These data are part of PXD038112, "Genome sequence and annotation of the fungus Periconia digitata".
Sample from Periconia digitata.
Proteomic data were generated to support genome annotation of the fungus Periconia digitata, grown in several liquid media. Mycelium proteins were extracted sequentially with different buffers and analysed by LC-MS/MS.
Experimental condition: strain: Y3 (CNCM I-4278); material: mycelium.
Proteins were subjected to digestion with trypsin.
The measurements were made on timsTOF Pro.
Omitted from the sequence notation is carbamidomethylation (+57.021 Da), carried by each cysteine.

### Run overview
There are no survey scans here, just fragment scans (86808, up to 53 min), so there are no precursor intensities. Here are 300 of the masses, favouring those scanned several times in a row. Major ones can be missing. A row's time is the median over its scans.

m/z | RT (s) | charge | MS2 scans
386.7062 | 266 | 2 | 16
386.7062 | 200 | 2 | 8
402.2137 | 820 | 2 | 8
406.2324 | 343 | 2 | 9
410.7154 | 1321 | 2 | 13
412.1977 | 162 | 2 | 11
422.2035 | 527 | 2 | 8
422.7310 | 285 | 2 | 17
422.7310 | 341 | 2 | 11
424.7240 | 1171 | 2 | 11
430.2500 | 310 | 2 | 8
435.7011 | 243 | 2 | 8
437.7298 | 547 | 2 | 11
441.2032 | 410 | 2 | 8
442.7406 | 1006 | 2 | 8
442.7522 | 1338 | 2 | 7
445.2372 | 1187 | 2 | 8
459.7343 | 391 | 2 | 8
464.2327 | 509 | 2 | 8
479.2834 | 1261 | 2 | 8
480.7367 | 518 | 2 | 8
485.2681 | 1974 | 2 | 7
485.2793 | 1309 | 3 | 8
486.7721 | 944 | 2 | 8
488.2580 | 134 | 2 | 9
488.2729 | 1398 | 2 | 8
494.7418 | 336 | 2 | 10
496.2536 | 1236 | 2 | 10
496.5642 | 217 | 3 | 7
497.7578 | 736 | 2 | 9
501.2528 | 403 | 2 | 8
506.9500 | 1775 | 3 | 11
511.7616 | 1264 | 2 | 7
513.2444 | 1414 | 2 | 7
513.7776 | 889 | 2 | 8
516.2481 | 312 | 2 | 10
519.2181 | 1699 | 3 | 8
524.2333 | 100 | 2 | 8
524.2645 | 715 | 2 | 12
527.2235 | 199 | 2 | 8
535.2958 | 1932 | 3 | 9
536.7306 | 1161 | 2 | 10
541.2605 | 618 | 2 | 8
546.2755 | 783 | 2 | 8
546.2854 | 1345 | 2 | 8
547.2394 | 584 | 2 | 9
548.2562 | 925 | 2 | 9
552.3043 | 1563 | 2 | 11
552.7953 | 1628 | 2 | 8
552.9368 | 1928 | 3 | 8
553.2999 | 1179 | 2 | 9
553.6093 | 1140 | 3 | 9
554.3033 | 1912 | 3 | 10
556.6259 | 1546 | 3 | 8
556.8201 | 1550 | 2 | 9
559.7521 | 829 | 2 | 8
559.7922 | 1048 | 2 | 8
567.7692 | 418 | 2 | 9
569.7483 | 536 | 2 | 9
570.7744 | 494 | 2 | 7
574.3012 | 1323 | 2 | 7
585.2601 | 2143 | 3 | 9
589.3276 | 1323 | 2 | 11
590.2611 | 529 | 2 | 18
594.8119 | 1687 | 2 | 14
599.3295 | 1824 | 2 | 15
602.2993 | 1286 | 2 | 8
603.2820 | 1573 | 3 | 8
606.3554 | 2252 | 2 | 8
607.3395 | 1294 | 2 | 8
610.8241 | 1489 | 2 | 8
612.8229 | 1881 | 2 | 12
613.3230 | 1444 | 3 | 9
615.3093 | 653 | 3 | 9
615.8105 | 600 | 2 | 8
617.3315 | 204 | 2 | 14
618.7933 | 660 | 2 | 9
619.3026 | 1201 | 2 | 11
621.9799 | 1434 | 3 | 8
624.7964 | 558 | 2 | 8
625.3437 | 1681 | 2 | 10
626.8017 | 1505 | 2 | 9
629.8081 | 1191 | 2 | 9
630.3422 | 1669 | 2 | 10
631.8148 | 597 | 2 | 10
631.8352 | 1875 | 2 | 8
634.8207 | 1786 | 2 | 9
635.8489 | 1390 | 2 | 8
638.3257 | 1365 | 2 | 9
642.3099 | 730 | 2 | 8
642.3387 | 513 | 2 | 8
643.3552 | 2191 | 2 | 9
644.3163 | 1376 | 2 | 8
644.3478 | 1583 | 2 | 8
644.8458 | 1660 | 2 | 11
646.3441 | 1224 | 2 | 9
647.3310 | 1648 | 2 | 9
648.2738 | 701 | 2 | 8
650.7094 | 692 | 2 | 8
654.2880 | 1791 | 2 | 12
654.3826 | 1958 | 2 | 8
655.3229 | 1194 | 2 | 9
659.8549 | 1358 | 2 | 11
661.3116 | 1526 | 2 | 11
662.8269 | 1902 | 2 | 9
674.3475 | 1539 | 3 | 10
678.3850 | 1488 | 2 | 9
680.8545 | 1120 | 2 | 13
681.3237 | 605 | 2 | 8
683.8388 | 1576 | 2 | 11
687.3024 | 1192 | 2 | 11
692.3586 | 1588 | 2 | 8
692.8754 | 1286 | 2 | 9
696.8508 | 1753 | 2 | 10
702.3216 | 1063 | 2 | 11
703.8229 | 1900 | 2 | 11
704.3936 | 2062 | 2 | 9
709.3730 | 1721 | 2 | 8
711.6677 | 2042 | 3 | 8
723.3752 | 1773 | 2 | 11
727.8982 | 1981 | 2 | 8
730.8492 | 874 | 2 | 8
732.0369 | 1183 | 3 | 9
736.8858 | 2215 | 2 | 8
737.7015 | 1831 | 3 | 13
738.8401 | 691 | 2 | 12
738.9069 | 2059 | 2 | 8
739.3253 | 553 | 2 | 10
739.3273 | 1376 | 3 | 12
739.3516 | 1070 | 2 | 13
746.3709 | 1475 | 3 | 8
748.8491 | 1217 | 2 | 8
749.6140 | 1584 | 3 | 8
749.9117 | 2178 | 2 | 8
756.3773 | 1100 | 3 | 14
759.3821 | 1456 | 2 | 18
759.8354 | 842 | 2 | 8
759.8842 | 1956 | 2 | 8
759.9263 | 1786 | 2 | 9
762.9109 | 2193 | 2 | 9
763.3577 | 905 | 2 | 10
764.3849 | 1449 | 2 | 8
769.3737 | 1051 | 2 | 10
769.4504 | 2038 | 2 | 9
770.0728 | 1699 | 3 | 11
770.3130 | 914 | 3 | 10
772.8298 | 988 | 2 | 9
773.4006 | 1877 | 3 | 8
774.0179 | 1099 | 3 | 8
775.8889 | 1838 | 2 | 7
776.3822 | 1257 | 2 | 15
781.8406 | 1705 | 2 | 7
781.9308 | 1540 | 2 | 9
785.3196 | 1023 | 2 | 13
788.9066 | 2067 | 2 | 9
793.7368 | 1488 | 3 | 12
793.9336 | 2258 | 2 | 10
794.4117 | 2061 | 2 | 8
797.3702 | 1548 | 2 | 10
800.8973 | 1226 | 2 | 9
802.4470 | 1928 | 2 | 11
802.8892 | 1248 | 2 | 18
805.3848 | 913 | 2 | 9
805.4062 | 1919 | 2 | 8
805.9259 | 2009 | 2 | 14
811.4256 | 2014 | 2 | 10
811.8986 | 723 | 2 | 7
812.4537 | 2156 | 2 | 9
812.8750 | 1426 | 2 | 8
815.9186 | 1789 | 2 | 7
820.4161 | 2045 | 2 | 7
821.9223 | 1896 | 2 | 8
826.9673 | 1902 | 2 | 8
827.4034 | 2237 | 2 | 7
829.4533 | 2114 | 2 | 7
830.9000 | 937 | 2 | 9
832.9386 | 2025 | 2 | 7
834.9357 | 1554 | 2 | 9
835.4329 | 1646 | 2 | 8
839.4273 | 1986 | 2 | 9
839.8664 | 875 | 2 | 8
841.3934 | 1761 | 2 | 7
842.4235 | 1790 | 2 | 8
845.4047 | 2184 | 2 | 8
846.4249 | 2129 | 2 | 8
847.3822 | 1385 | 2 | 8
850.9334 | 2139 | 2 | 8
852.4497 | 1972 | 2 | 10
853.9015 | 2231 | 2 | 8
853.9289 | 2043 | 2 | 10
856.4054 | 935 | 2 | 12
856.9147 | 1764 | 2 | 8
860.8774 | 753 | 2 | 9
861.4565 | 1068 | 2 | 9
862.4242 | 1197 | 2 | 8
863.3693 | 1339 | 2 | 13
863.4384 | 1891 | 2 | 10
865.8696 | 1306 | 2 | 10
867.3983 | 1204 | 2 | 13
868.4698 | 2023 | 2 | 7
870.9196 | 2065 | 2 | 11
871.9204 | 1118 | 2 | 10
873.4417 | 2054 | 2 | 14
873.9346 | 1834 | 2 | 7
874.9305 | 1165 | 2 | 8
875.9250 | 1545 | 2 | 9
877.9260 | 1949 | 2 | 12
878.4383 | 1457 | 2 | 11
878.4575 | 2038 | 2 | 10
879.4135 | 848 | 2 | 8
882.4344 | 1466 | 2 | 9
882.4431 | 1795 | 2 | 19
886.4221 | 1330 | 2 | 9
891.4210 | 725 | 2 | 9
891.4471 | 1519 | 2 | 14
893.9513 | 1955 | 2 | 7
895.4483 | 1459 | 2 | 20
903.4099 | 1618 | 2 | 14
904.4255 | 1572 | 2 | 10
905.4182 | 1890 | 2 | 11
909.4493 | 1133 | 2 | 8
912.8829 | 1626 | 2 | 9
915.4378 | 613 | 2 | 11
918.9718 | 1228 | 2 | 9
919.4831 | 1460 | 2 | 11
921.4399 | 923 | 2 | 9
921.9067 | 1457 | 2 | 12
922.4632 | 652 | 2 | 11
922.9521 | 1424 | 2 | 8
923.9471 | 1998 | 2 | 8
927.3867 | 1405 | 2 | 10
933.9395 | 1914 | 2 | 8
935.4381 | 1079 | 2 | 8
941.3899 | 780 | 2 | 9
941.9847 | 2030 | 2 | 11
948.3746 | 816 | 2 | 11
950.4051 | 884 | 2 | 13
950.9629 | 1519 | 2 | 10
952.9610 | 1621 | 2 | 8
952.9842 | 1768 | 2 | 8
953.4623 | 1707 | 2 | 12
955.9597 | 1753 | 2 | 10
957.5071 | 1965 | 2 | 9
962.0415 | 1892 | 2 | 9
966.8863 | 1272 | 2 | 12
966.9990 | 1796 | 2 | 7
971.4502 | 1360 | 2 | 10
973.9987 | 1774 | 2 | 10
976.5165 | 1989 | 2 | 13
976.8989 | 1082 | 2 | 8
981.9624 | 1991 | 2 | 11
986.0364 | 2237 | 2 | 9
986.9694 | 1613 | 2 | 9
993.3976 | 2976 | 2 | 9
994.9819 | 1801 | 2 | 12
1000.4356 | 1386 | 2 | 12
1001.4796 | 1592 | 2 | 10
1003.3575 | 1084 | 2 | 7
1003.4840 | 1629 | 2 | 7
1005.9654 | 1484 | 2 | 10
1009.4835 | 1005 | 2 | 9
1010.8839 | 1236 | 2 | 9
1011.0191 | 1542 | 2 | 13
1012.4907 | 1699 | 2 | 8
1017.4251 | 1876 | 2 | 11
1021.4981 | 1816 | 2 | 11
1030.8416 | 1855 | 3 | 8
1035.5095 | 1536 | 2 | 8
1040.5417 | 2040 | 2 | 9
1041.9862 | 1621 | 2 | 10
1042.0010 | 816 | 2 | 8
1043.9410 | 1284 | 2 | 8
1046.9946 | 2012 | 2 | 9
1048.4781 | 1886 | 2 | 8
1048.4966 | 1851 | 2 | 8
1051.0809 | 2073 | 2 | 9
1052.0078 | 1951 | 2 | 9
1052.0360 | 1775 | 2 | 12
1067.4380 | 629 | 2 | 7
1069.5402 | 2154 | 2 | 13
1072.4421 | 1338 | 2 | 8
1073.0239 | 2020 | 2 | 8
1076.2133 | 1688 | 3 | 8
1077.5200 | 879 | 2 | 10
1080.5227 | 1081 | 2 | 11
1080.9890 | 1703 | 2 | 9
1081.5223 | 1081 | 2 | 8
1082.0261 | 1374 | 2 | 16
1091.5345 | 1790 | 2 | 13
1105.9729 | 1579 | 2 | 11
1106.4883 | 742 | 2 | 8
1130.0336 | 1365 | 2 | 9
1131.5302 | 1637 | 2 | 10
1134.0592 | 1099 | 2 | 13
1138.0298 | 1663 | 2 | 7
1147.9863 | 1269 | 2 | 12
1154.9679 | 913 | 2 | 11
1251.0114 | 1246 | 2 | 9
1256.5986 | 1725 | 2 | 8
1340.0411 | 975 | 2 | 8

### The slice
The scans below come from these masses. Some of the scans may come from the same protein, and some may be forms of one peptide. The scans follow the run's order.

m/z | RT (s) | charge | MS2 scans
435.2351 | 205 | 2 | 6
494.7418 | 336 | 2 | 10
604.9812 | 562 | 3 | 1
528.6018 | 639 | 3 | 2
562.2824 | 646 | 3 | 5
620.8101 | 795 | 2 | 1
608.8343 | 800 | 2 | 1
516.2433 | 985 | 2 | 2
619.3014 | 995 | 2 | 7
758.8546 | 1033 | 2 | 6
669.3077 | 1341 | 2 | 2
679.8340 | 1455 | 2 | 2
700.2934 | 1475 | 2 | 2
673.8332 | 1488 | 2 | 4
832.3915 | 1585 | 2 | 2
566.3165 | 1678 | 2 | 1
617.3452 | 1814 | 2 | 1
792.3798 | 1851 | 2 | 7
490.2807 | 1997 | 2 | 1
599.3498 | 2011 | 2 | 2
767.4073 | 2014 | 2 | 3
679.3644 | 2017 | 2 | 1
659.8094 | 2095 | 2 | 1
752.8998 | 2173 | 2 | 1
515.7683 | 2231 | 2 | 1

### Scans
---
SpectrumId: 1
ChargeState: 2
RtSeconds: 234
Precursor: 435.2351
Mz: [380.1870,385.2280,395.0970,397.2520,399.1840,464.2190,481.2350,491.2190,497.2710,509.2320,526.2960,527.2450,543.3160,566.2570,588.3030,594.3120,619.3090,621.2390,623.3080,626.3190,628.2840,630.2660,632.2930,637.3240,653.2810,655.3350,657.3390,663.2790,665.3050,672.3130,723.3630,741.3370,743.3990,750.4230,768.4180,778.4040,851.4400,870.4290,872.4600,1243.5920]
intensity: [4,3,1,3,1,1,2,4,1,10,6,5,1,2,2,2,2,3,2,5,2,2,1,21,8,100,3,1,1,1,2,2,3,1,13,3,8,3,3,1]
Plausible peptides:
  TIEELHK	99%
From: GTP-binding protein rhoA (PDIGIT_LOCUS11778, A0A9W4XXX3)
What each peak is:
655.3350 y5
637.3240 y5-H2O
768.4180 y6
509.2320 int(EELH)
526.2960 y4
380.1870 int(ELH)
397.2520 y3
723.3630 b6

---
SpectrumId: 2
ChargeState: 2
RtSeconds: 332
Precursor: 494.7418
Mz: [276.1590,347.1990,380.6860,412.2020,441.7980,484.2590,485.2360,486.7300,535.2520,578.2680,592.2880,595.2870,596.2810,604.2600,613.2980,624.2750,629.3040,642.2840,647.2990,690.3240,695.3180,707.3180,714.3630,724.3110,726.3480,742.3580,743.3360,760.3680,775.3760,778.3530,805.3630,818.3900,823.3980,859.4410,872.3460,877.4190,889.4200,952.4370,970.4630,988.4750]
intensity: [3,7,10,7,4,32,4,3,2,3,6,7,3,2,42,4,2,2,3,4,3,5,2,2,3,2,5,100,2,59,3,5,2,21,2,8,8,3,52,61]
Plausible peptides:
  EVFEHATR	99%
From: GTP-binding protein rhoA (PDIGIT_LOCUS11778, A0A9W4XXX3)
What each peak is:
760.3680 y6
988.4750 p
613.2980 y5
484.2590 y4
859.4410 y7
380.6860 y6++
347.1990 y3
595.2870 y5-H2O
743.3360 y6-NH3
624.2750 b5-H2O
695.3180 b6-H2O
596.2810 y5-NH3
642.2840 b5
742.3580 y6-H2O

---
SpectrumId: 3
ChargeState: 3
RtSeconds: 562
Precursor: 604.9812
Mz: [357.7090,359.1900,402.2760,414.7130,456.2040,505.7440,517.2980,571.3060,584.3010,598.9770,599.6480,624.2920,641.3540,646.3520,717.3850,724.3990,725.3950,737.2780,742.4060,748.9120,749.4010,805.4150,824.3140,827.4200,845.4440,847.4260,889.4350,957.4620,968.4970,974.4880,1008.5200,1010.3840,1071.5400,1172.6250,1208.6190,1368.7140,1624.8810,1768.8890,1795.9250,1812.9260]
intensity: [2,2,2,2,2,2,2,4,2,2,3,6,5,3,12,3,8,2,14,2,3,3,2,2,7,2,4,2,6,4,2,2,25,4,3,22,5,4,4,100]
Plausible peptides:
  TSQKPVTPEQAEDVRK	99%
From: GTP-binding protein rhoA (PDIGIT_LOCUS11778, A0A9W4XXX3)
What each peak is:
1812.9260 p
1071.5400 y9
1368.7140 y12
742.4060 b7
717.3850 y6
725.3950 b7-NH3
845.4440 y7
968.4970 b9
1624.8810 y14
641.3540 b6
974.4880 y8
724.3990 b7-H2O
646.3520 y5
584.3010 b11++
402.2760 y3
598.9770 p-H2O+++
414.7130 y7-NH3++
748.9120 y13++
957.4620 y8-NH3
456.2040 int(TPEQ)

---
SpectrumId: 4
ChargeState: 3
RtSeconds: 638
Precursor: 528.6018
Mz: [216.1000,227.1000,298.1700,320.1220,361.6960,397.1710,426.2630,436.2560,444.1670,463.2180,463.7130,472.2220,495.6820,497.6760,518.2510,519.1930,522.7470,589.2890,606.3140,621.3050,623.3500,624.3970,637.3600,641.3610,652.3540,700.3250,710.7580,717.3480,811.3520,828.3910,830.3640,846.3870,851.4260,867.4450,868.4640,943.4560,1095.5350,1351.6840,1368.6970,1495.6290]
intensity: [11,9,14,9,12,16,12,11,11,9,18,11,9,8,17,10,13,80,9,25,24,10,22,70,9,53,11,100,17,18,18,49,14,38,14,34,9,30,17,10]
Plausible peptides:
  SQKPVTPEQAEDVR	99%
From: GTP-binding protein rhoA (PDIGIT_LOCUS11778, A0A9W4XXX3)
What each peak is:
717.3480 y6
589.2890 y5
641.3610 b6
700.3250 y6-NH3
846.3870 y7
867.4450 b8
943.4560 y8
1351.6840 y12-NH3
623.3500 b6-H2O
828.3910 y7-H2O
463.7130 y8-NH3++
518.2510 y4
1368.6970 y12
522.7470 y9++
472.2220 y8++
444.1670 int(QAED)
216.1000 b2
227.1000 int(PE)
463.2180 y8-H2O++

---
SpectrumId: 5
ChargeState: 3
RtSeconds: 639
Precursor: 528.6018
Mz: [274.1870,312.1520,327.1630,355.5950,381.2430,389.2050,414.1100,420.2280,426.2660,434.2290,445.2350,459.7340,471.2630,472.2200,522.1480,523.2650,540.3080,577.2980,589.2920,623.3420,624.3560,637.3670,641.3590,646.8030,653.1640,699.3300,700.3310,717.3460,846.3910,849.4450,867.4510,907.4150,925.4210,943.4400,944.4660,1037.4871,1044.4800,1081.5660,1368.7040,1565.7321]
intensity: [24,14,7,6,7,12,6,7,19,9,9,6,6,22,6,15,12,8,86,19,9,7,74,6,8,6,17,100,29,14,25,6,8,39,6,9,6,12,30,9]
The same precursor as scan 4 and at about the same time. Recurring here: that scan's b6, b8, y5, y6, y7, y8, y8++ and y12.
Plausible peptides:
  SQKPVTPEQAEDVR	99%
From: GTP-binding protein rhoA (PDIGIT_LOCUS11778, A0A9W4XXX3)
What each peak is:
717.3460 y6
589.2920 y5
641.3590 b6
943.4400 y8
1368.7040 y12
846.3910 y7
867.4510 b8
274.1870 y2
472.2200 y8++
623.3420 b6-H2O
426.2660 int(KPVT)
700.3310 y6-NH3
849.4450 b8-H2O
540.3080 b5
389.2050 y3
434.2290 b8++
925.4210 y8-H2O
327.1630 b3-NH3
646.8030 b12-H2O++
1044.4800 y9
699.3300 y6-H2O

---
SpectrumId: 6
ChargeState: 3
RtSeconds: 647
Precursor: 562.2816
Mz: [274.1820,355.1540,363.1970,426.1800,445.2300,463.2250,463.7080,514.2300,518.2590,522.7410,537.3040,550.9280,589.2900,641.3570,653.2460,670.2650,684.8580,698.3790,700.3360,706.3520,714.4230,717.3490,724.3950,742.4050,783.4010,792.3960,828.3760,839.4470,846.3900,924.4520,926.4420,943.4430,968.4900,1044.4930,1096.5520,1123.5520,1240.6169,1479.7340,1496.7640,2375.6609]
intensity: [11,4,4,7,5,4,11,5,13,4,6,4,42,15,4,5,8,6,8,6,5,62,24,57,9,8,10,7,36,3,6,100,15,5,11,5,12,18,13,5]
Relative to scan 4, the neutral mass is about 101.04 Da heavier. Recurring here: scan 4's y4, y5, y6, y7, y8 and y9++. Moved by the same mass: scan 4's b6 to 742.4050 (b7 here), b8 to 968.4900 (b9 here).
Plausible peptides:
  TSQKPVTPEQAEDVR	99%
From: GTP-binding protein rhoA (PDIGIT_LOCUS11778, A0A9W4XXX3)
What each peak is:
943.4430 y8
717.3490 y6
742.4050 b7
589.2900 y5
846.3900 y7
724.3950 b7-H2O
1479.7340 y13-NH3
641.3570 b6
968.4900 b9
1496.7640 y13
518.2590 y4
1240.6169 y11
463.7080 y8-NH3++
1096.5520 b10
274.1820 y2
828.3760 y7-H2O
783.4010 y14-H2O++
792.3960 y14++
700.3360 y6-NH3
684.8580 y12++
839.4470 b8
706.3520 b13++
445.2300 b4
670.2650 int(PEQAED)
1044.4930 y9
514.2300 y9-NH3++
363.1970 b7-NH3++
463.2250 y8-H2O++
522.7410 y9++

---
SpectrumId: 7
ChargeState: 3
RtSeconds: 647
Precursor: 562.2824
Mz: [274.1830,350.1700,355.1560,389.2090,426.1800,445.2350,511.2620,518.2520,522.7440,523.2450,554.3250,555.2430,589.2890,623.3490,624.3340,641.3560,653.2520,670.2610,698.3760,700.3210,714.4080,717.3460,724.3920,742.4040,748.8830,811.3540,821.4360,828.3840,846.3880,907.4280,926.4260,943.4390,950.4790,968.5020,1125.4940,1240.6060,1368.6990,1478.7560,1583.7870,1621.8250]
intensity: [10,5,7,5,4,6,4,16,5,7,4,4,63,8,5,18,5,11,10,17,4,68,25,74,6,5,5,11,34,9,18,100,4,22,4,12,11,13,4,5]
Same precursor as scan 6 and at about the same time. Shared peaks include that scan's y2, y4, y5, y6, y7, y8, y9++ and y11.
Plausible peptides:
  TSQKPVTPEQAEDVR	99%
From: GTP-binding protein rhoA (PDIGIT_LOCUS11778, A0A9W4XXX3)
What each peak is:
943.4390 y8
742.4040 b7
717.3460 y6
589.2890 y5
846.3880 y7
724.3920 b7-H2O
968.5020 b9
641.3560 b6
700.3210 y6-NH3
518.2520 y4
1478.7560 y13-H2O
1240.6060 y11
828.3840 y7-H2O
1368.6990 y12
670.2610 int(PEQAED)
274.1830 y2
623.3490 b6-H2O
355.1560 int(PEQ)
748.8830 y13++
445.2350 b4
821.4360 b8-H2O
389.2090 y3
350.1700 y6-H2O++
522.7440 y9++
624.3340 b6-NH3
714.4080 a7
1583.7870 y14
950.4790 b9-H2O

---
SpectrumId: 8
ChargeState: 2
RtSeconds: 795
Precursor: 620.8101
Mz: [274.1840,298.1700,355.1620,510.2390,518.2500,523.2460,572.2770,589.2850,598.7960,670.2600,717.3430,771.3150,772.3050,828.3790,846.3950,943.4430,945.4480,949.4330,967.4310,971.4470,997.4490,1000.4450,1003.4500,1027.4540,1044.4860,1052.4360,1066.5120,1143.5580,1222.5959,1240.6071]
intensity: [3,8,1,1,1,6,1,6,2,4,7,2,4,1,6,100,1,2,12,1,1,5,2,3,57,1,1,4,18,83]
Compared with scan 4, this peptide measures about 343.18 Da lighter. Recurring here: scan 4's y4, y5, y6, y7 and y8.
Plausible peptides:
  PVTPEQAEDVR	99%
From: GTP-binding protein rhoA (PDIGIT_LOCUS11778, A0A9W4XXX3)
What each peak is:
943.4430 y8
1240.6071 p
1044.4860 y9
967.4310 b9
298.1700 b3
717.3430 y6
846.3950 y7
589.2850 y5
670.2600 int(PEQAED)
1143.5580 y10
274.1840 y2
1027.4540 y9-NH3
949.4330 b9-H2O
572.2770 y10++
828.3790 y7-H2O
518.2500 y4
1066.5120 b10

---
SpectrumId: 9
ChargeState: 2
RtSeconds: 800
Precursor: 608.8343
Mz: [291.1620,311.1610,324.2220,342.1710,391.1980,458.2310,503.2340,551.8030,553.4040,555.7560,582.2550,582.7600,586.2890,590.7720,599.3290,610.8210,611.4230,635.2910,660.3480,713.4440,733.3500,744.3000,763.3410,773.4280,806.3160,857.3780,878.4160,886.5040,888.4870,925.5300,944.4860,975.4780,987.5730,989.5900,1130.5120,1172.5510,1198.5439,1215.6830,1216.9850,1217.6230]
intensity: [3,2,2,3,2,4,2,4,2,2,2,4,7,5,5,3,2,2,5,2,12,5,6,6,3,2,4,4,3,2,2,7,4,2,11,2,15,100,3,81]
Plausible peptides:
  KLVIVGDGACGK	50%
  none of these	50%
From: GTP-binding protein rhoA (PDIGIT_LOCUS11778, A0A9W4XXX3), if the peptide is right
What each peak is:
975.4780 y10
763.3410 y8
553.4040 b5
324.2220 b3-NH3

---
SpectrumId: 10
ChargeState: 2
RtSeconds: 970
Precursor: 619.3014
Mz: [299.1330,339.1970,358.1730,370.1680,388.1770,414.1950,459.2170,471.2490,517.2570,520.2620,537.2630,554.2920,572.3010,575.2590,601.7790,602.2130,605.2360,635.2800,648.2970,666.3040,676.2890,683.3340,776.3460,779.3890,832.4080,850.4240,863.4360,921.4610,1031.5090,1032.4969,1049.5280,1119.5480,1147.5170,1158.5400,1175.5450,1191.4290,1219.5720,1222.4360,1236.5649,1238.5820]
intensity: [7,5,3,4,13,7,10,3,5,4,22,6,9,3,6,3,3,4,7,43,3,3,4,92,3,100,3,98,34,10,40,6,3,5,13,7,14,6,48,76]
Plausible peptides:
  TSQAAIEDFQK	99%
From: Altered inheritance of mitochondria protein 41 (AIM41, A0A9W4UJP0)
What each peak is:
850.4240 y7
921.4610 y8
779.3890 y6
666.3040 y5
1049.5280 y9
1031.5090 y9-H2O
537.2630 y4
388.1770 b4
1032.4969 y9-NH3
459.2170 b5
572.3010 b6
648.2970 y5-H2O
299.1330 b3-H2O
554.2920 b6-H2O
370.1680 b4-H2O
832.4080 y7-H2O
683.3340 b7-H2O

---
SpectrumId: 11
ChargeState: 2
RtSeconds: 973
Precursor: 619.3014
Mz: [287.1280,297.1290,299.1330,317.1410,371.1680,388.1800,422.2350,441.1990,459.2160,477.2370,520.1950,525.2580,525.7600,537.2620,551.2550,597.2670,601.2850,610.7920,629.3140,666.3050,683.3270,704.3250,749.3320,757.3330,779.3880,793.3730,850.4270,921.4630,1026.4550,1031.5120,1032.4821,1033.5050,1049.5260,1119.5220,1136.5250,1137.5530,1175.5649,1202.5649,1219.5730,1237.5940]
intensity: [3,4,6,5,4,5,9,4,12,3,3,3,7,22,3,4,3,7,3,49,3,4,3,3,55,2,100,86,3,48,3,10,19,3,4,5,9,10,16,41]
The same precursor as scan 10 and at about the same time. Shared peaks include scan 10's b4, b5, y4, y5, y6, y7, y8 and y9.
Plausible peptides:
  TSQAAIEDFQK	99%
From: Altered inheritance of mitochondria protein 41 (AIM41, A0A9W4UJP0)
What each peak is:
850.4270 y7
921.4630 y8
779.3880 y6
666.3050 y5
1031.5120 y9-H2O
1237.5940 p
537.2620 y4
1049.5260 y9
459.2160 b5
422.2350 y3
610.7920 p-NH3++
299.1330 b3-H2O
317.1410 b3
388.1800 b4
525.2580 y9++
1032.4821 y9-NH3
1119.5220 y10-NH3
683.3270 b7-H2O

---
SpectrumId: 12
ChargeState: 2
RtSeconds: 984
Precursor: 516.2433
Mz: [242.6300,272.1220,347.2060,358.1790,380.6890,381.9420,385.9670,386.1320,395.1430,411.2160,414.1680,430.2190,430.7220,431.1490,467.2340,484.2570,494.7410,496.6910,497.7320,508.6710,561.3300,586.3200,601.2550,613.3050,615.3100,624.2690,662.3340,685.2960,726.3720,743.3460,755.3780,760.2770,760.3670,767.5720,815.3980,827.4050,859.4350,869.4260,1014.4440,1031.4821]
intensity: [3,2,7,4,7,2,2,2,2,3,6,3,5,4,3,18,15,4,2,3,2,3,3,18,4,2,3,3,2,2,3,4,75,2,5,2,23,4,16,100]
Relative to scan 2, this peptide measures about 43.00 Da heavier. Recurring here: scan 2's y3, y4, y5, y6, y6++ and y7. Moved by the same mass: that scan's b5 to 685.2960.
Plausible peptides:
  [+43.0058]-EVFEHATR	85%
  none of these	15%
From: GTP-binding protein rhoA (PDIGIT_LOCUS11778, A0A9W4XXX3)
What each peak is:
1031.4821 p
760.3670 y6
859.4350 y7
484.2570 y4
613.3050 y5
347.2060 y3
380.6890 y6++
242.6300 y4++
430.2190 y7++
467.2340 y4-NH3
685.2960 b5
272.1220 b2
743.3460 y6-NH3

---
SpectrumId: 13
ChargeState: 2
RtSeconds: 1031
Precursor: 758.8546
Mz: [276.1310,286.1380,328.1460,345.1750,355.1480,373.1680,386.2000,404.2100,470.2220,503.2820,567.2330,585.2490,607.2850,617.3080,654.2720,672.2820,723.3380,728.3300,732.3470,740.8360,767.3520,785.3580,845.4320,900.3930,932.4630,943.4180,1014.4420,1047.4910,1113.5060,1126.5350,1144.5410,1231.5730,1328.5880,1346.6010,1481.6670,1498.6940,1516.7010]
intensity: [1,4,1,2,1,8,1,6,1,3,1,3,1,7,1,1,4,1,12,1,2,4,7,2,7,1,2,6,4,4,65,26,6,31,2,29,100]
Plausible peptides:
  AVDSPDSLDNVQEK	99%
From: GTP-binding protein rhoA (PDIGIT_LOCUS11778, A0A9W4XXX3)
What each peak is:
1516.7010 p
1144.5410 y10
1346.6010 y12
1231.5730 y11
732.3470 y6
373.1680 b4
845.4320 y7
932.4630 y8
1047.4910 y9
404.2100 y3
1328.5880 y12-H2O
1126.5350 y10-H2O
1113.5060 b11
785.3580 b8
286.1380 b3
723.3380 y13++
503.2820 y4
585.2490 b6
767.3520 b8-H2O
900.3930 b9
345.1750 a4
672.2820 b7
654.2720 b7-H2O
607.2850 y11-H2O++
567.2330 b6-H2O
386.2000 y3-H2O
470.2220 b5

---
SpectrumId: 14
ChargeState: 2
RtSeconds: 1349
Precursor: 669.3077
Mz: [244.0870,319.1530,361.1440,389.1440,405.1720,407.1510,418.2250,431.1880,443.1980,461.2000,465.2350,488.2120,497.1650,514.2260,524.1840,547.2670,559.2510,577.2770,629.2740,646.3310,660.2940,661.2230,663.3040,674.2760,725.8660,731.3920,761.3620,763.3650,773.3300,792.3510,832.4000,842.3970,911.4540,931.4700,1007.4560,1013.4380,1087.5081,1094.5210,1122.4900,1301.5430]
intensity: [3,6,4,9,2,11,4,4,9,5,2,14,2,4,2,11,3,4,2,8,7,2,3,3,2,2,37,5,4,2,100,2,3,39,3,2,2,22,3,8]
Plausible peptides:
  ENYVADVEVDGK	99%
From: GTP-binding protein rhoA (PDIGIT_LOCUS11778, A0A9W4XXX3)
What each peak is:
832.4000 y8
931.4700 y9
761.3620 y7
1094.5210 y10
488.2120 b4-H2O
547.2670 y5
407.1510 b3
389.1440 b3-H2O
646.3310 y6
660.2940 p-H2O++
319.1530 y3
418.2250 y4
773.3300 b7-H2O
674.2760 b6-H2O
244.0870 b2
559.2510 b5-H2O

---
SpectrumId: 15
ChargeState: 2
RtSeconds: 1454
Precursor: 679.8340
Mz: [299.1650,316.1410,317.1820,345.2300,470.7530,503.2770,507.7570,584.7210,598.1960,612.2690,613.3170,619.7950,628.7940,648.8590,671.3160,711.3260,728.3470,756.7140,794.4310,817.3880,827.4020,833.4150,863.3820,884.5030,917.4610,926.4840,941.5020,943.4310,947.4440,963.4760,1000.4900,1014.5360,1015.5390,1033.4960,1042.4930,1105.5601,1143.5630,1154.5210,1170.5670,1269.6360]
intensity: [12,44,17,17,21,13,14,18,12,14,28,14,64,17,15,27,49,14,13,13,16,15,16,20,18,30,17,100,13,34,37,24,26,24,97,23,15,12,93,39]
Plausible peptides:
  DDLVDKEQVQVA	55%
  none of these	45%
From: Altered inheritance of mitochondria protein 41 (AIM41, A0A9W4UJP0), if the peptide is right
What each peak is:
943.4310 b8
1042.4930 b9
1170.5670 b10
1269.6360 b11
613.3170 y11-H2O++
1015.5390 y9
317.1820 y3

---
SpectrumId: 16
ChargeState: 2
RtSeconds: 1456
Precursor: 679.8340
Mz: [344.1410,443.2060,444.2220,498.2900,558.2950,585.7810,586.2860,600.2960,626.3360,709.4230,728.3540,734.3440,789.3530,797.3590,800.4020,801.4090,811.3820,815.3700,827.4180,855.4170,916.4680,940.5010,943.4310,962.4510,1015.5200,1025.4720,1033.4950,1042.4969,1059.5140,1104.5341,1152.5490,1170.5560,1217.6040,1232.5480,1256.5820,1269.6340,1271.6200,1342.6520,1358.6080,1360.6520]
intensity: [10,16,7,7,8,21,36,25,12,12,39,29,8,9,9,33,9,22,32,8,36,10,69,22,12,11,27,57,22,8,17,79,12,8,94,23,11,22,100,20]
Plausible peptides:
  DDLVDKEQVQVA	99%
From: Altered inheritance of mitochondria protein 41 (AIM41, A0A9W4UJP0)
What each peak is:
1170.5560 b10
943.4310 b8
1042.4969 b9
916.4680 y8
1269.6340 b11
815.3700 b7
585.7810 b10++
1152.5490 b10-H2O
443.2060 b4
1025.4720 b9-NH3
344.1410 b3
797.3590 b7-H2O

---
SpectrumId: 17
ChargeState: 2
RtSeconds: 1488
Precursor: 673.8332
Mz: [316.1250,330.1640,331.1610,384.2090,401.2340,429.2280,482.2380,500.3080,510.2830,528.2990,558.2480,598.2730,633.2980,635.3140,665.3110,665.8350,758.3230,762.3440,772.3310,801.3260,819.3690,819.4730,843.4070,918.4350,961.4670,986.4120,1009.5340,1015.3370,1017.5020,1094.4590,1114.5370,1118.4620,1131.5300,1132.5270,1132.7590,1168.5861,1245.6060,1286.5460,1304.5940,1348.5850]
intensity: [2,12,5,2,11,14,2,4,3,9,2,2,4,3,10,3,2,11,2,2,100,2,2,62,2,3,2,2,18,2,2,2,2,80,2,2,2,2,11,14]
Plausible peptides:
  TIDVVGEEEIDK	99%
From: Altered inheritance of mitochondria protein 41 (AIM41, A0A9W4UJP0)
What each peak is:
819.3690 y7
1132.5270 y10
918.4350 y8
1017.5020 y9
429.2280 b4
330.1640 b3
401.2340 a4
762.3440 y6
665.3110 p-NH3++
528.2990 b5
633.2980 y5
510.2830 b5-H2O
843.4070 b8
1245.6060 y11
558.2480 y10-NH3++

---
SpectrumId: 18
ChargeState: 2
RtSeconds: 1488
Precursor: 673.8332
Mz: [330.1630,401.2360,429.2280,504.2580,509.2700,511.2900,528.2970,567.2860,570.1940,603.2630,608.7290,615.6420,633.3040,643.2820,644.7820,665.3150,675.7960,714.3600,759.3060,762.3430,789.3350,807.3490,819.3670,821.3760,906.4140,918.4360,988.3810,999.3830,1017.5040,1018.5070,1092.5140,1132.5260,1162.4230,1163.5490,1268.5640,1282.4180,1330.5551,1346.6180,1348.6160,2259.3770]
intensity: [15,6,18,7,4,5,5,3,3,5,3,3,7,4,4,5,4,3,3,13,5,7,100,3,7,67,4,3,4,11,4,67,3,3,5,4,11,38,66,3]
Same precursor as scan 17 and at about the same time. Shared peaks include that scan's b4, b5, y5, y6, y7, y8, y9 and y10.
Plausible peptides:
  TIDVVGEEEIDK	99%
From: Altered inheritance of mitochondria protein 41 (AIM41, A0A9W4UJP0)
What each peak is:
819.3670 y7
918.4360 y8
1132.5260 y10
429.2280 b4
330.1630 b3
762.3430 y6
633.3040 y5
504.2580 y4
401.2360 a4
528.2970 b5
665.3150 p-NH3++
1017.5040 y9
714.3600 b7

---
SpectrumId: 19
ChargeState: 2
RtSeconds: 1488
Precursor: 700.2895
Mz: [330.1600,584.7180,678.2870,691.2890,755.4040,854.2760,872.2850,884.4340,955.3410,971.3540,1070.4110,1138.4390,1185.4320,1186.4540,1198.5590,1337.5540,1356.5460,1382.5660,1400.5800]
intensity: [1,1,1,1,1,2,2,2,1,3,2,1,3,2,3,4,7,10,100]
Plausible peptides:
  TIDVVGEEEIDK with an iron(III) ion in place of three protons (+52.911 Da); the site is not settled	40%
  none of these	60%
From: Altered inheritance of mitochondria protein 41 (AIM41, A0A9W4UJP0), if the peptide is right
What each peak is:
1185.4320 y10
971.3540 y8
872.2850 y7
1070.4110 y9
854.2760 y7-H2O
584.7180 y10-NH3++
330.1600 b3
1138.4390 b10
691.2890 p-H2O++

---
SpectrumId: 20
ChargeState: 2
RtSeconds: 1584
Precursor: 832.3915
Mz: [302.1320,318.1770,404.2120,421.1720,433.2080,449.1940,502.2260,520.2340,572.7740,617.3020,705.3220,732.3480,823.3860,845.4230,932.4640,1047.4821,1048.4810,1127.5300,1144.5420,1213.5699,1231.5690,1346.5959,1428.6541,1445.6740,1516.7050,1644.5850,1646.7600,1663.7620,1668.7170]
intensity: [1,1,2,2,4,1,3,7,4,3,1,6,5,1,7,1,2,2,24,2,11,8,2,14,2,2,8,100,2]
Against scan 13, this peptide measures about 147.07 Da heavier. Shared peaks include that scan's y3, y6, y7, y8, y10, y11 and y12. Shifted by that mass: scan 13's b3 to 433.2080 (b4 here), b4 to 520.2340 (b5 here), b5 to 617.3020 (b6 here), b9 to 1047.4821 (b10 here).
Plausible peptides:
  FAVDSPDSLDNVQEK	99%
From: GTP-binding protein rhoA (PDIGIT_LOCUS11778, A0A9W4XXX3)
What each peak is:
1663.7620 p
1144.5420 y10
1445.6740 y13
1231.5690 y11
1346.5959 y12
932.4640 y8
520.2340 b5
732.3480 y6
823.3860 p-H2O++
433.2080 b4
572.7740 y10++
502.2260 b5-H2O
617.3020 b6
404.2120 y3
1428.6541 y13-NH3
1213.5699 y11-H2O
1127.5300 y10-NH3
1516.7050 y14
318.1770 b3
302.1320 int(VDS)
845.4230 y7
1047.4821 b10

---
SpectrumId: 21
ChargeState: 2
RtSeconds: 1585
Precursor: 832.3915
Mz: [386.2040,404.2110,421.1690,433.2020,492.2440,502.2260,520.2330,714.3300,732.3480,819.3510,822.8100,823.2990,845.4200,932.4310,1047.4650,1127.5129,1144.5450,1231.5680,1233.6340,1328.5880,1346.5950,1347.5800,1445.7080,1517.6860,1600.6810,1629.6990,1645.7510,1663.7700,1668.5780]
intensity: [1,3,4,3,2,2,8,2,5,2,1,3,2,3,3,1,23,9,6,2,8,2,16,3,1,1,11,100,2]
Same precursor as scan 20 and at about the same time. The peaks in common include that scan's b5, b10, y3, y6, y7, y10, y11 and y12.
Plausible peptides:
  FAVDSPDSLDNVQEK	99%
From: GTP-binding protein rhoA (PDIGIT_LOCUS11778, A0A9W4XXX3)
What each peak is:
1663.7700 p
1144.5450 y10
1231.5680 y11
520.2330 b5
1346.5950 y12
732.3480 y6
404.2110 y3
1047.4650 b10
433.2020 b4
1517.6860 b14
932.4310 b9
714.3300 y6-H2O
1328.5880 y12-H2O
502.2260 b5-H2O
845.4200 y7
492.2440 a5
819.3510 b8
1127.5129 y10-NH3
386.2040 y3-H2O

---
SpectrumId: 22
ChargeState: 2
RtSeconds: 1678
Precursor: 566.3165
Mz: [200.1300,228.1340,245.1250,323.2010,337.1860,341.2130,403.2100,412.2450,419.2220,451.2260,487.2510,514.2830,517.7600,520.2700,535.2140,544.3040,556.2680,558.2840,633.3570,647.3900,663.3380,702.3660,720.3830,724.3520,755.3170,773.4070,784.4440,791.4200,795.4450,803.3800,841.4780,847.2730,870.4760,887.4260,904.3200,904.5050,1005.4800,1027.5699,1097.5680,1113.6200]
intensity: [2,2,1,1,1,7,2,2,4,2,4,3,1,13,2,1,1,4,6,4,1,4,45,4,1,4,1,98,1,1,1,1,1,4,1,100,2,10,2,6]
Plausible peptides:
  NLLASITNASK	99%
From: Altered inheritance of mitochondria protein 41 (AIM41, A0A9W4UJP0)
What each peak is:
904.5050 y9
791.4200 y8
720.3830 y7
520.2700 y5
341.2130 b3
633.3570 y6
419.2220 y4
702.3660 y7-H2O
773.4070 y8-H2O
228.1340 b2

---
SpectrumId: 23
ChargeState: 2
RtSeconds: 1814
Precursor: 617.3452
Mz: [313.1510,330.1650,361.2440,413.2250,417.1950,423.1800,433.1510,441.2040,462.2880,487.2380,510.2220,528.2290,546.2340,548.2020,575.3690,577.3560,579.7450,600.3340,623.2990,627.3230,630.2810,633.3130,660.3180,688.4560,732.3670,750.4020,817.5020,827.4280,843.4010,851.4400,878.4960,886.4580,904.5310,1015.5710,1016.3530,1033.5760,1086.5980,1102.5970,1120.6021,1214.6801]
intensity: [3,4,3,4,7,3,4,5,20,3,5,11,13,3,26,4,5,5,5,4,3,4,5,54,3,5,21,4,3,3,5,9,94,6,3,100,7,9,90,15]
Plausible peptides:
  LSESEILTTIK	99%
From: Altered inheritance of mitochondria protein 41 (AIM41, A0A9W4UJP0)
What each peak is:
1033.5760 y9
904.5310 y8
1120.6021 y10
688.4560 y6
575.3690 y5
817.5020 y7
462.2880 y4
546.2340 b5
528.2290 b5-H2O
1102.5970 y10-H2O
417.1950 b4
1015.5710 y9-H2O
330.1650 b3
433.1510 int(SESE)
361.2440 y3

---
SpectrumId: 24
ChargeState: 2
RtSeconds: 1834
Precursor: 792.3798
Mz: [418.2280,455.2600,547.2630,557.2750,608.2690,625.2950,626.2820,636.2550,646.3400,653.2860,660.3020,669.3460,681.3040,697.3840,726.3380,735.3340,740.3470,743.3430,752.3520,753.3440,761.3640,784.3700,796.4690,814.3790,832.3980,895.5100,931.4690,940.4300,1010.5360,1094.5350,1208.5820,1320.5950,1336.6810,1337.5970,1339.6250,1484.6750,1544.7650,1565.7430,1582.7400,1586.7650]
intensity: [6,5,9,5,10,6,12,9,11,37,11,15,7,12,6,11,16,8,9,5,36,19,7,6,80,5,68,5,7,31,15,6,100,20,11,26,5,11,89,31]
Against scan 14, the neutral mass is about 246.14 Da heavier. Shared peaks include scan 14's y4, y5, y6, y7, y8, y9 and y10. Moved by the same mass: that scan's b3 to 653.2860 (b5 here).
Plausible peptides:
  VFENYVADVEVDGK	99%
From: GTP-binding protein rhoA (PDIGIT_LOCUS11778, A0A9W4XXX3)
What each peak is:
832.3980 y8
931.4690 y9
653.2860 b5
761.3640 y7
1094.5350 y10
1484.6750 y13
1337.5970 y12
1208.5820 y11
646.3400 y6
660.3020 y12-H2O++
735.3340 b6-NH3
636.2550 b5-NH3
752.3520 b6
547.2630 y5
743.3430 y7-H2O
1320.5950 y12-NH3
418.2280 y4
814.3790 y8-H2O
625.2950 a5

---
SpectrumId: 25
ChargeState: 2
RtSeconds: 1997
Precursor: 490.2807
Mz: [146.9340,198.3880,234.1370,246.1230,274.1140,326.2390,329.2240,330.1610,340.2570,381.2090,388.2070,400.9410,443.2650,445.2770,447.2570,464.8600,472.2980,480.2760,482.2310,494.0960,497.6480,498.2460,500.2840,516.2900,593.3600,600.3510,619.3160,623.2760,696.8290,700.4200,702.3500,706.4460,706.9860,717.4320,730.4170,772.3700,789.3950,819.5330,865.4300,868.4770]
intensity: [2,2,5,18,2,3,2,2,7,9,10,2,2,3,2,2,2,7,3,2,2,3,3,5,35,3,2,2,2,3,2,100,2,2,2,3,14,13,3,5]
Plausible peptides:
  CLLIVFSK	99%
From: GTP-binding protein rhoA (PDIGIT_LOCUS11778, A0A9W4XXX3)
What each peak is:
706.4460 y6
593.3600 y5
246.1230 a2
819.5330 y7
381.2090 y3
340.2570 int(LLI)
480.2760 y4
326.2390 int(LIV)
500.2840 b4
447.2570 int(IVFS)

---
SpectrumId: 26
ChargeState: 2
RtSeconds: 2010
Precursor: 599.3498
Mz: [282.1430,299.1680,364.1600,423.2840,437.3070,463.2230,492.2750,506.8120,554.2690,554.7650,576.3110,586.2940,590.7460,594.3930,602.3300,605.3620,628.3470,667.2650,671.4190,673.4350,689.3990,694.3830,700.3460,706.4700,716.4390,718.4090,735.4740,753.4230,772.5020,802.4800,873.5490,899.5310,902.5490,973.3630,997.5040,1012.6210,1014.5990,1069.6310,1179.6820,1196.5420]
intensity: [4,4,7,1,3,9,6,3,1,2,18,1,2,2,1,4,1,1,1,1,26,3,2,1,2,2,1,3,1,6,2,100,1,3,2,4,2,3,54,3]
Plausible peptides:
  QGLPIILVGCK	99%
From: GTP-binding protein rhoA (PDIGIT_LOCUS11778, A0A9W4XXX3)
What each peak is:
899.5310 y8
689.3990 y6
576.3110 y5
463.2230 y4
364.1600 y3
492.2750 b5-NH3
802.4800 y7
605.3620 b6-NH3
1012.6210 y9
299.1680 b3
282.1430 b3-NH3
437.3070 int(LPII)
506.8120 y9++
1069.6310 y10
873.5490 b9-H2O
735.4740 b7

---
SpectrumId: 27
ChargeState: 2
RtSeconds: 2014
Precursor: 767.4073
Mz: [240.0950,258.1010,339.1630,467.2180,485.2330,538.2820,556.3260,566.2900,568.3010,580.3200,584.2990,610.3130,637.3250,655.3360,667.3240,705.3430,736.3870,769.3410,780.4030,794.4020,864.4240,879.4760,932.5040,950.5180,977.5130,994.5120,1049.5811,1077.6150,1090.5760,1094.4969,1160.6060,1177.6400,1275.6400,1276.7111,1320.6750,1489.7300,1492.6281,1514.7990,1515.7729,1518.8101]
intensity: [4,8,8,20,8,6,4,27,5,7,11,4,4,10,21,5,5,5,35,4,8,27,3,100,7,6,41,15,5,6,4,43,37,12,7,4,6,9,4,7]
Plausible peptides:
  EQVQVAVLEEYVK	99%
From: Altered inheritance of mitochondria protein 41 (AIM41, A0A9W4UJP0)
What each peak is:
950.5180 y8
1177.6400 y10
1049.5811 y9
780.4030 y6
879.4760 y7
566.2900 b5-H2O
667.3240 y5
467.2180 b4-H2O
1276.7111 y11
584.2990 b5
655.3360 b6
339.1630 b3-H2O
485.2330 b4
580.3200 y10-H2O++
538.2820 y4
736.3870 b7-H2O
637.3250 b6-H2O
240.0950 b2-H2O
1160.6060 y10-NH3
932.5040 y8-H2O

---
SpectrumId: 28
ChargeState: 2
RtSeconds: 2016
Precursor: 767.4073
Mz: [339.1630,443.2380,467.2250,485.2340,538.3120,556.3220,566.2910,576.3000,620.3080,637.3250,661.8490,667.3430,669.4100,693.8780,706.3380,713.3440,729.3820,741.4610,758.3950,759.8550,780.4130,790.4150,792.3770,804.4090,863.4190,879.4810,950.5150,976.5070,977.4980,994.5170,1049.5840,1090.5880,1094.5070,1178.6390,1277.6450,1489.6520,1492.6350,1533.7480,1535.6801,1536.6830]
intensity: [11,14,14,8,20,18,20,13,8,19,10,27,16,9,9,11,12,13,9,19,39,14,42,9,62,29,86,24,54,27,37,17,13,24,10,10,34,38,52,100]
Same precursor as scan 27 and at about the same time. The peaks in common include that scan's b4, y6, y7, y8 and y9.
Plausible peptides:
  EQVQVAVLEEYVK	90%
From: Altered inheritance of mitochondria protein 41 (AIM41, A0A9W4UJP0)
What each peak is:
950.5150 y8
780.4130 y6
1049.5840 y9
879.4810 y7
566.2910 b5-H2O
637.3250 b6-H2O
467.2250 b4-H2O
339.1630 b3-H2O
693.8780 y12-H2O++
485.2340 b4

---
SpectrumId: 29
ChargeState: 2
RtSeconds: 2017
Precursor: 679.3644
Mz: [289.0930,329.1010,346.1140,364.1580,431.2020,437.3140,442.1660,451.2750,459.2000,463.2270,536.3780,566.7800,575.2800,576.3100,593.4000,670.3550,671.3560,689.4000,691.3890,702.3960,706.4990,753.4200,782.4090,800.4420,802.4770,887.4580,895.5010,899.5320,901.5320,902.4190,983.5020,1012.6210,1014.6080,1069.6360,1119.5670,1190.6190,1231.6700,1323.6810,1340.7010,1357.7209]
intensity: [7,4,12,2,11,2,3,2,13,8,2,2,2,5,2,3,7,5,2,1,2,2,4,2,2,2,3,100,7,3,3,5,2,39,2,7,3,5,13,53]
Relative to scan 26, this peptide measures about 160.03 Da heavier. The peaks in common include that scan's y3, y4, y5, y6, y7, y8, y9 and y10. Shifted by that mass: that scan's b3 to 459.2000 (b4 here), b7 to 895.5010 (b8 here).
Plausible peptides:
  CQGLPIILVGCK	99%
From: GTP-binding protein rhoA (PDIGIT_LOCUS11778, A0A9W4XXX3)
What each peak is:
899.5320 y8
1357.7209 p
1069.6360 y10
459.2000 b4
346.1140 b3
431.2020 a4
463.2270 y4
289.0930 b2
689.4000 y6
576.3100 y5
1012.6210 y9
782.4090 b7
895.5010 b8
442.1660 b4-NH3
670.3550 p-H2O++
593.4000 int(PIILVG)
536.3780 int(PIILV)
364.1580 y3
802.4770 y7

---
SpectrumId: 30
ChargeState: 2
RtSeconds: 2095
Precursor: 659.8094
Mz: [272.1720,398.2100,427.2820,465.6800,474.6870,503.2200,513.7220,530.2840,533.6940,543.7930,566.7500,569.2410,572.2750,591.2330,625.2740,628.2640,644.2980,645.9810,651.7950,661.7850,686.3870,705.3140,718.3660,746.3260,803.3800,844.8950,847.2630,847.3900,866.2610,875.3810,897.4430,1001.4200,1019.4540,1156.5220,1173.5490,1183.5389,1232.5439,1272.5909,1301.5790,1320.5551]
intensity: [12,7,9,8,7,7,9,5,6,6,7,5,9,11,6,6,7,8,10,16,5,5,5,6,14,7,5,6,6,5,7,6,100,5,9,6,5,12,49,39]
Plausible peptides:
  WISEVLHFCQ	45%
  none of these	55%
From: GTP-binding protein rhoA (PDIGIT_LOCUS11778, A0A9W4XXX3), if the peptide is right
What each peak is:
1019.4540 y8
803.3800 y6
272.1720 a2
591.2330 y4

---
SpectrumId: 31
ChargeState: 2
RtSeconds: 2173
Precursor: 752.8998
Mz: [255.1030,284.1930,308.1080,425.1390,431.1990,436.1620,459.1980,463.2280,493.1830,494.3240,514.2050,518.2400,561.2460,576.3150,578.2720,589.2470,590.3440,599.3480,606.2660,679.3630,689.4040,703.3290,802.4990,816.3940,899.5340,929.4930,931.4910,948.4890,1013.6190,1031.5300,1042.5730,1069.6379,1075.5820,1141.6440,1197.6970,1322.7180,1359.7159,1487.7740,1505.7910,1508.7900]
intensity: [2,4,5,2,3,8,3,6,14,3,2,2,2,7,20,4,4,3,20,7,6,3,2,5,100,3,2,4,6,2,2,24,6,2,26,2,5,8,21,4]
Compared with scan 29, the neutral mass is about 147.07 Da heavier. Recurring here: that scan's y4, y5, y6, y8 and y10. Moved by the same mass: scan 29's b2 to 436.1620 (b3 here), b3 to 493.1830 (b4 here), b4 to 606.2660 (b5 here), b7 to 929.4930 (b8 here), b8 to 1042.5730 (b9 here).
Plausible peptides:
  FCQGLPIILVGCK	99%
From: GTP-binding protein rhoA (PDIGIT_LOCUS11778, A0A9W4XXX3)
What each peak is:
899.5340 y8
1197.6970 y11
1069.6379 y10
606.2660 b5
578.2720 a5
493.1830 b4
436.1620 b3
679.3630 y12++
576.3150 y5
689.4040 y6
463.2280 y4
816.3940 b7
308.1080 b2
589.2470 b5-NH3
703.3290 b6
929.4930 b8
599.3480 y11++
459.1980 int(CQGL)
1042.5730 b9
802.4990 y7
1141.6440 b10

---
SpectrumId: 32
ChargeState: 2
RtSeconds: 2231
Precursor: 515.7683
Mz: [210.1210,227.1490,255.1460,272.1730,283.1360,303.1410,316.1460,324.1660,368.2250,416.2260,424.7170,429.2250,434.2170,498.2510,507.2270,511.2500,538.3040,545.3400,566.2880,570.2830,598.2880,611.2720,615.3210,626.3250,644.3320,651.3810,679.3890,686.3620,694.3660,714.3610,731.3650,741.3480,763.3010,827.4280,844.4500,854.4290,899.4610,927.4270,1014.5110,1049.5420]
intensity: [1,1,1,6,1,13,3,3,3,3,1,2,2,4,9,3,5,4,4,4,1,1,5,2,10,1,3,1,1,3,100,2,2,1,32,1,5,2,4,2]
Plausible peptides:
  WISEVLHF	99%
From: GTP-binding protein rhoA (PDIGIT_LOCUS11778, A0A9W4XXX3)
What each peak is:
731.3650 y6
844.4500 y7
303.1410 y2
644.3320 y5
272.1730 a2
416.2260 y3
316.1460 int(SEV)
626.3250 y5-H2O

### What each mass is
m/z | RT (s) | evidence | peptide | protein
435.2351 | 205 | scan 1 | TIEELHK | GTP-binding protein rhoA (A0A9W4XXX3)
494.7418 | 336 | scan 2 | EVFEHATR | GTP-binding protein rhoA (A0A9W4XXX3)
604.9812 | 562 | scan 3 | TSQKPVTPEQAEDVRK | GTP-binding protein rhoA (A0A9W4XXX3)
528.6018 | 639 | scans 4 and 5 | SQKPVTPEQAEDVR | GTP-binding protein rhoA (A0A9W4XXX3)
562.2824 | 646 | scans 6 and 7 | TSQKPVTPEQAEDVR | GTP-binding protein rhoA (A0A9W4XXX3)
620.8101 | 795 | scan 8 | PVTPEQAEDVR | GTP-binding protein rhoA (A0A9W4XXX3)
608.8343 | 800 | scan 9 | KLVIVGDGACGK (uncertain) | GTP-binding protein rhoA (A0A9W4XXX3), if the peptide is right
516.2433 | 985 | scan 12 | [+43.0058]-EVFEHATR | GTP-binding protein rhoA (A0A9W4XXX3)
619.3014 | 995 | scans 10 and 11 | TSQAAIEDFQK | AIM41
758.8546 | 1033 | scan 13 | AVDSPDSLDNVQEK | GTP-binding protein rhoA (A0A9W4XXX3)
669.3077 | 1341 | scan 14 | ENYVADVEVDGK | GTP-binding protein rhoA (A0A9W4XXX3)
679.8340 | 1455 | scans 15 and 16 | DDLVDKEQVQVA | AIM41
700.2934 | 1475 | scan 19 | TIDVVGEEEIDK and an iron(III) ion in place of three protons (+52.911 Da), position not fixed by the fragments (only a guess) | AIM41, if the peptide is right
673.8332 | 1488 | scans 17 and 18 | TIDVVGEEEIDK | AIM41
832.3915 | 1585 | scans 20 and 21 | FAVDSPDSLDNVQEK | GTP-binding protein rhoA (A0A9W4XXX3)
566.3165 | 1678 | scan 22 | NLLASITNASK | AIM41
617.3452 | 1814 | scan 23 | LSESEILTTIK | AIM41
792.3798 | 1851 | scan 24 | VFENYVADVEVDGK | GTP-binding protein rhoA (A0A9W4XXX3)
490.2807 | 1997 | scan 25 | CLLIVFSK | GTP-binding protein rhoA (A0A9W4XXX3)
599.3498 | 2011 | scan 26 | QGLPIILVGCK | GTP-binding protein rhoA (A0A9W4XXX3)
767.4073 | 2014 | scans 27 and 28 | EQVQVAVLEEYVK | AIM41
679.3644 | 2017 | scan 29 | CQGLPIILVGCK | GTP-binding protein rhoA (A0A9W4XXX3)
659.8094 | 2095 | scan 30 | WISEVLHFCQ (only a guess) | GTP-binding protein rhoA (A0A9W4XXX3), if the peptide is right
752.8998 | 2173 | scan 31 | FCQGLPIILVGCK | GTP-binding protein rhoA (A0A9W4XXX3)
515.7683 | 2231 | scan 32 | WISEVLHF | GTP-binding protein rhoA (A0A9W4XXX3)

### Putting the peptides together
- Scans 1, 2, 3, 4, 5, 6, 7, 8, 12, 13, 14, 20, 21, 24, 25, 26, 29, 31 and 32: 15 peptides of GTP-binding protein rhoA (PDIGIT_LOCUS11778, A0A9W4XXX3). These scans cover residues 114-121, 132-145, 178-212, 221-243 and 263-270 of its 291 residues. Scans 9 and 30 may belong here too.
- Scans 10, 11, 16, 17, 18, 22, 23, 27 and 28: 6 peptides of Altered inheritance of mitochondria protein 41 (AIM41, A0A9W4UJP0). These scans cover residues 29-39, 59-69, 90-100 and 104-134 of its 182 residues. Scans 15 and 19 may belong here too.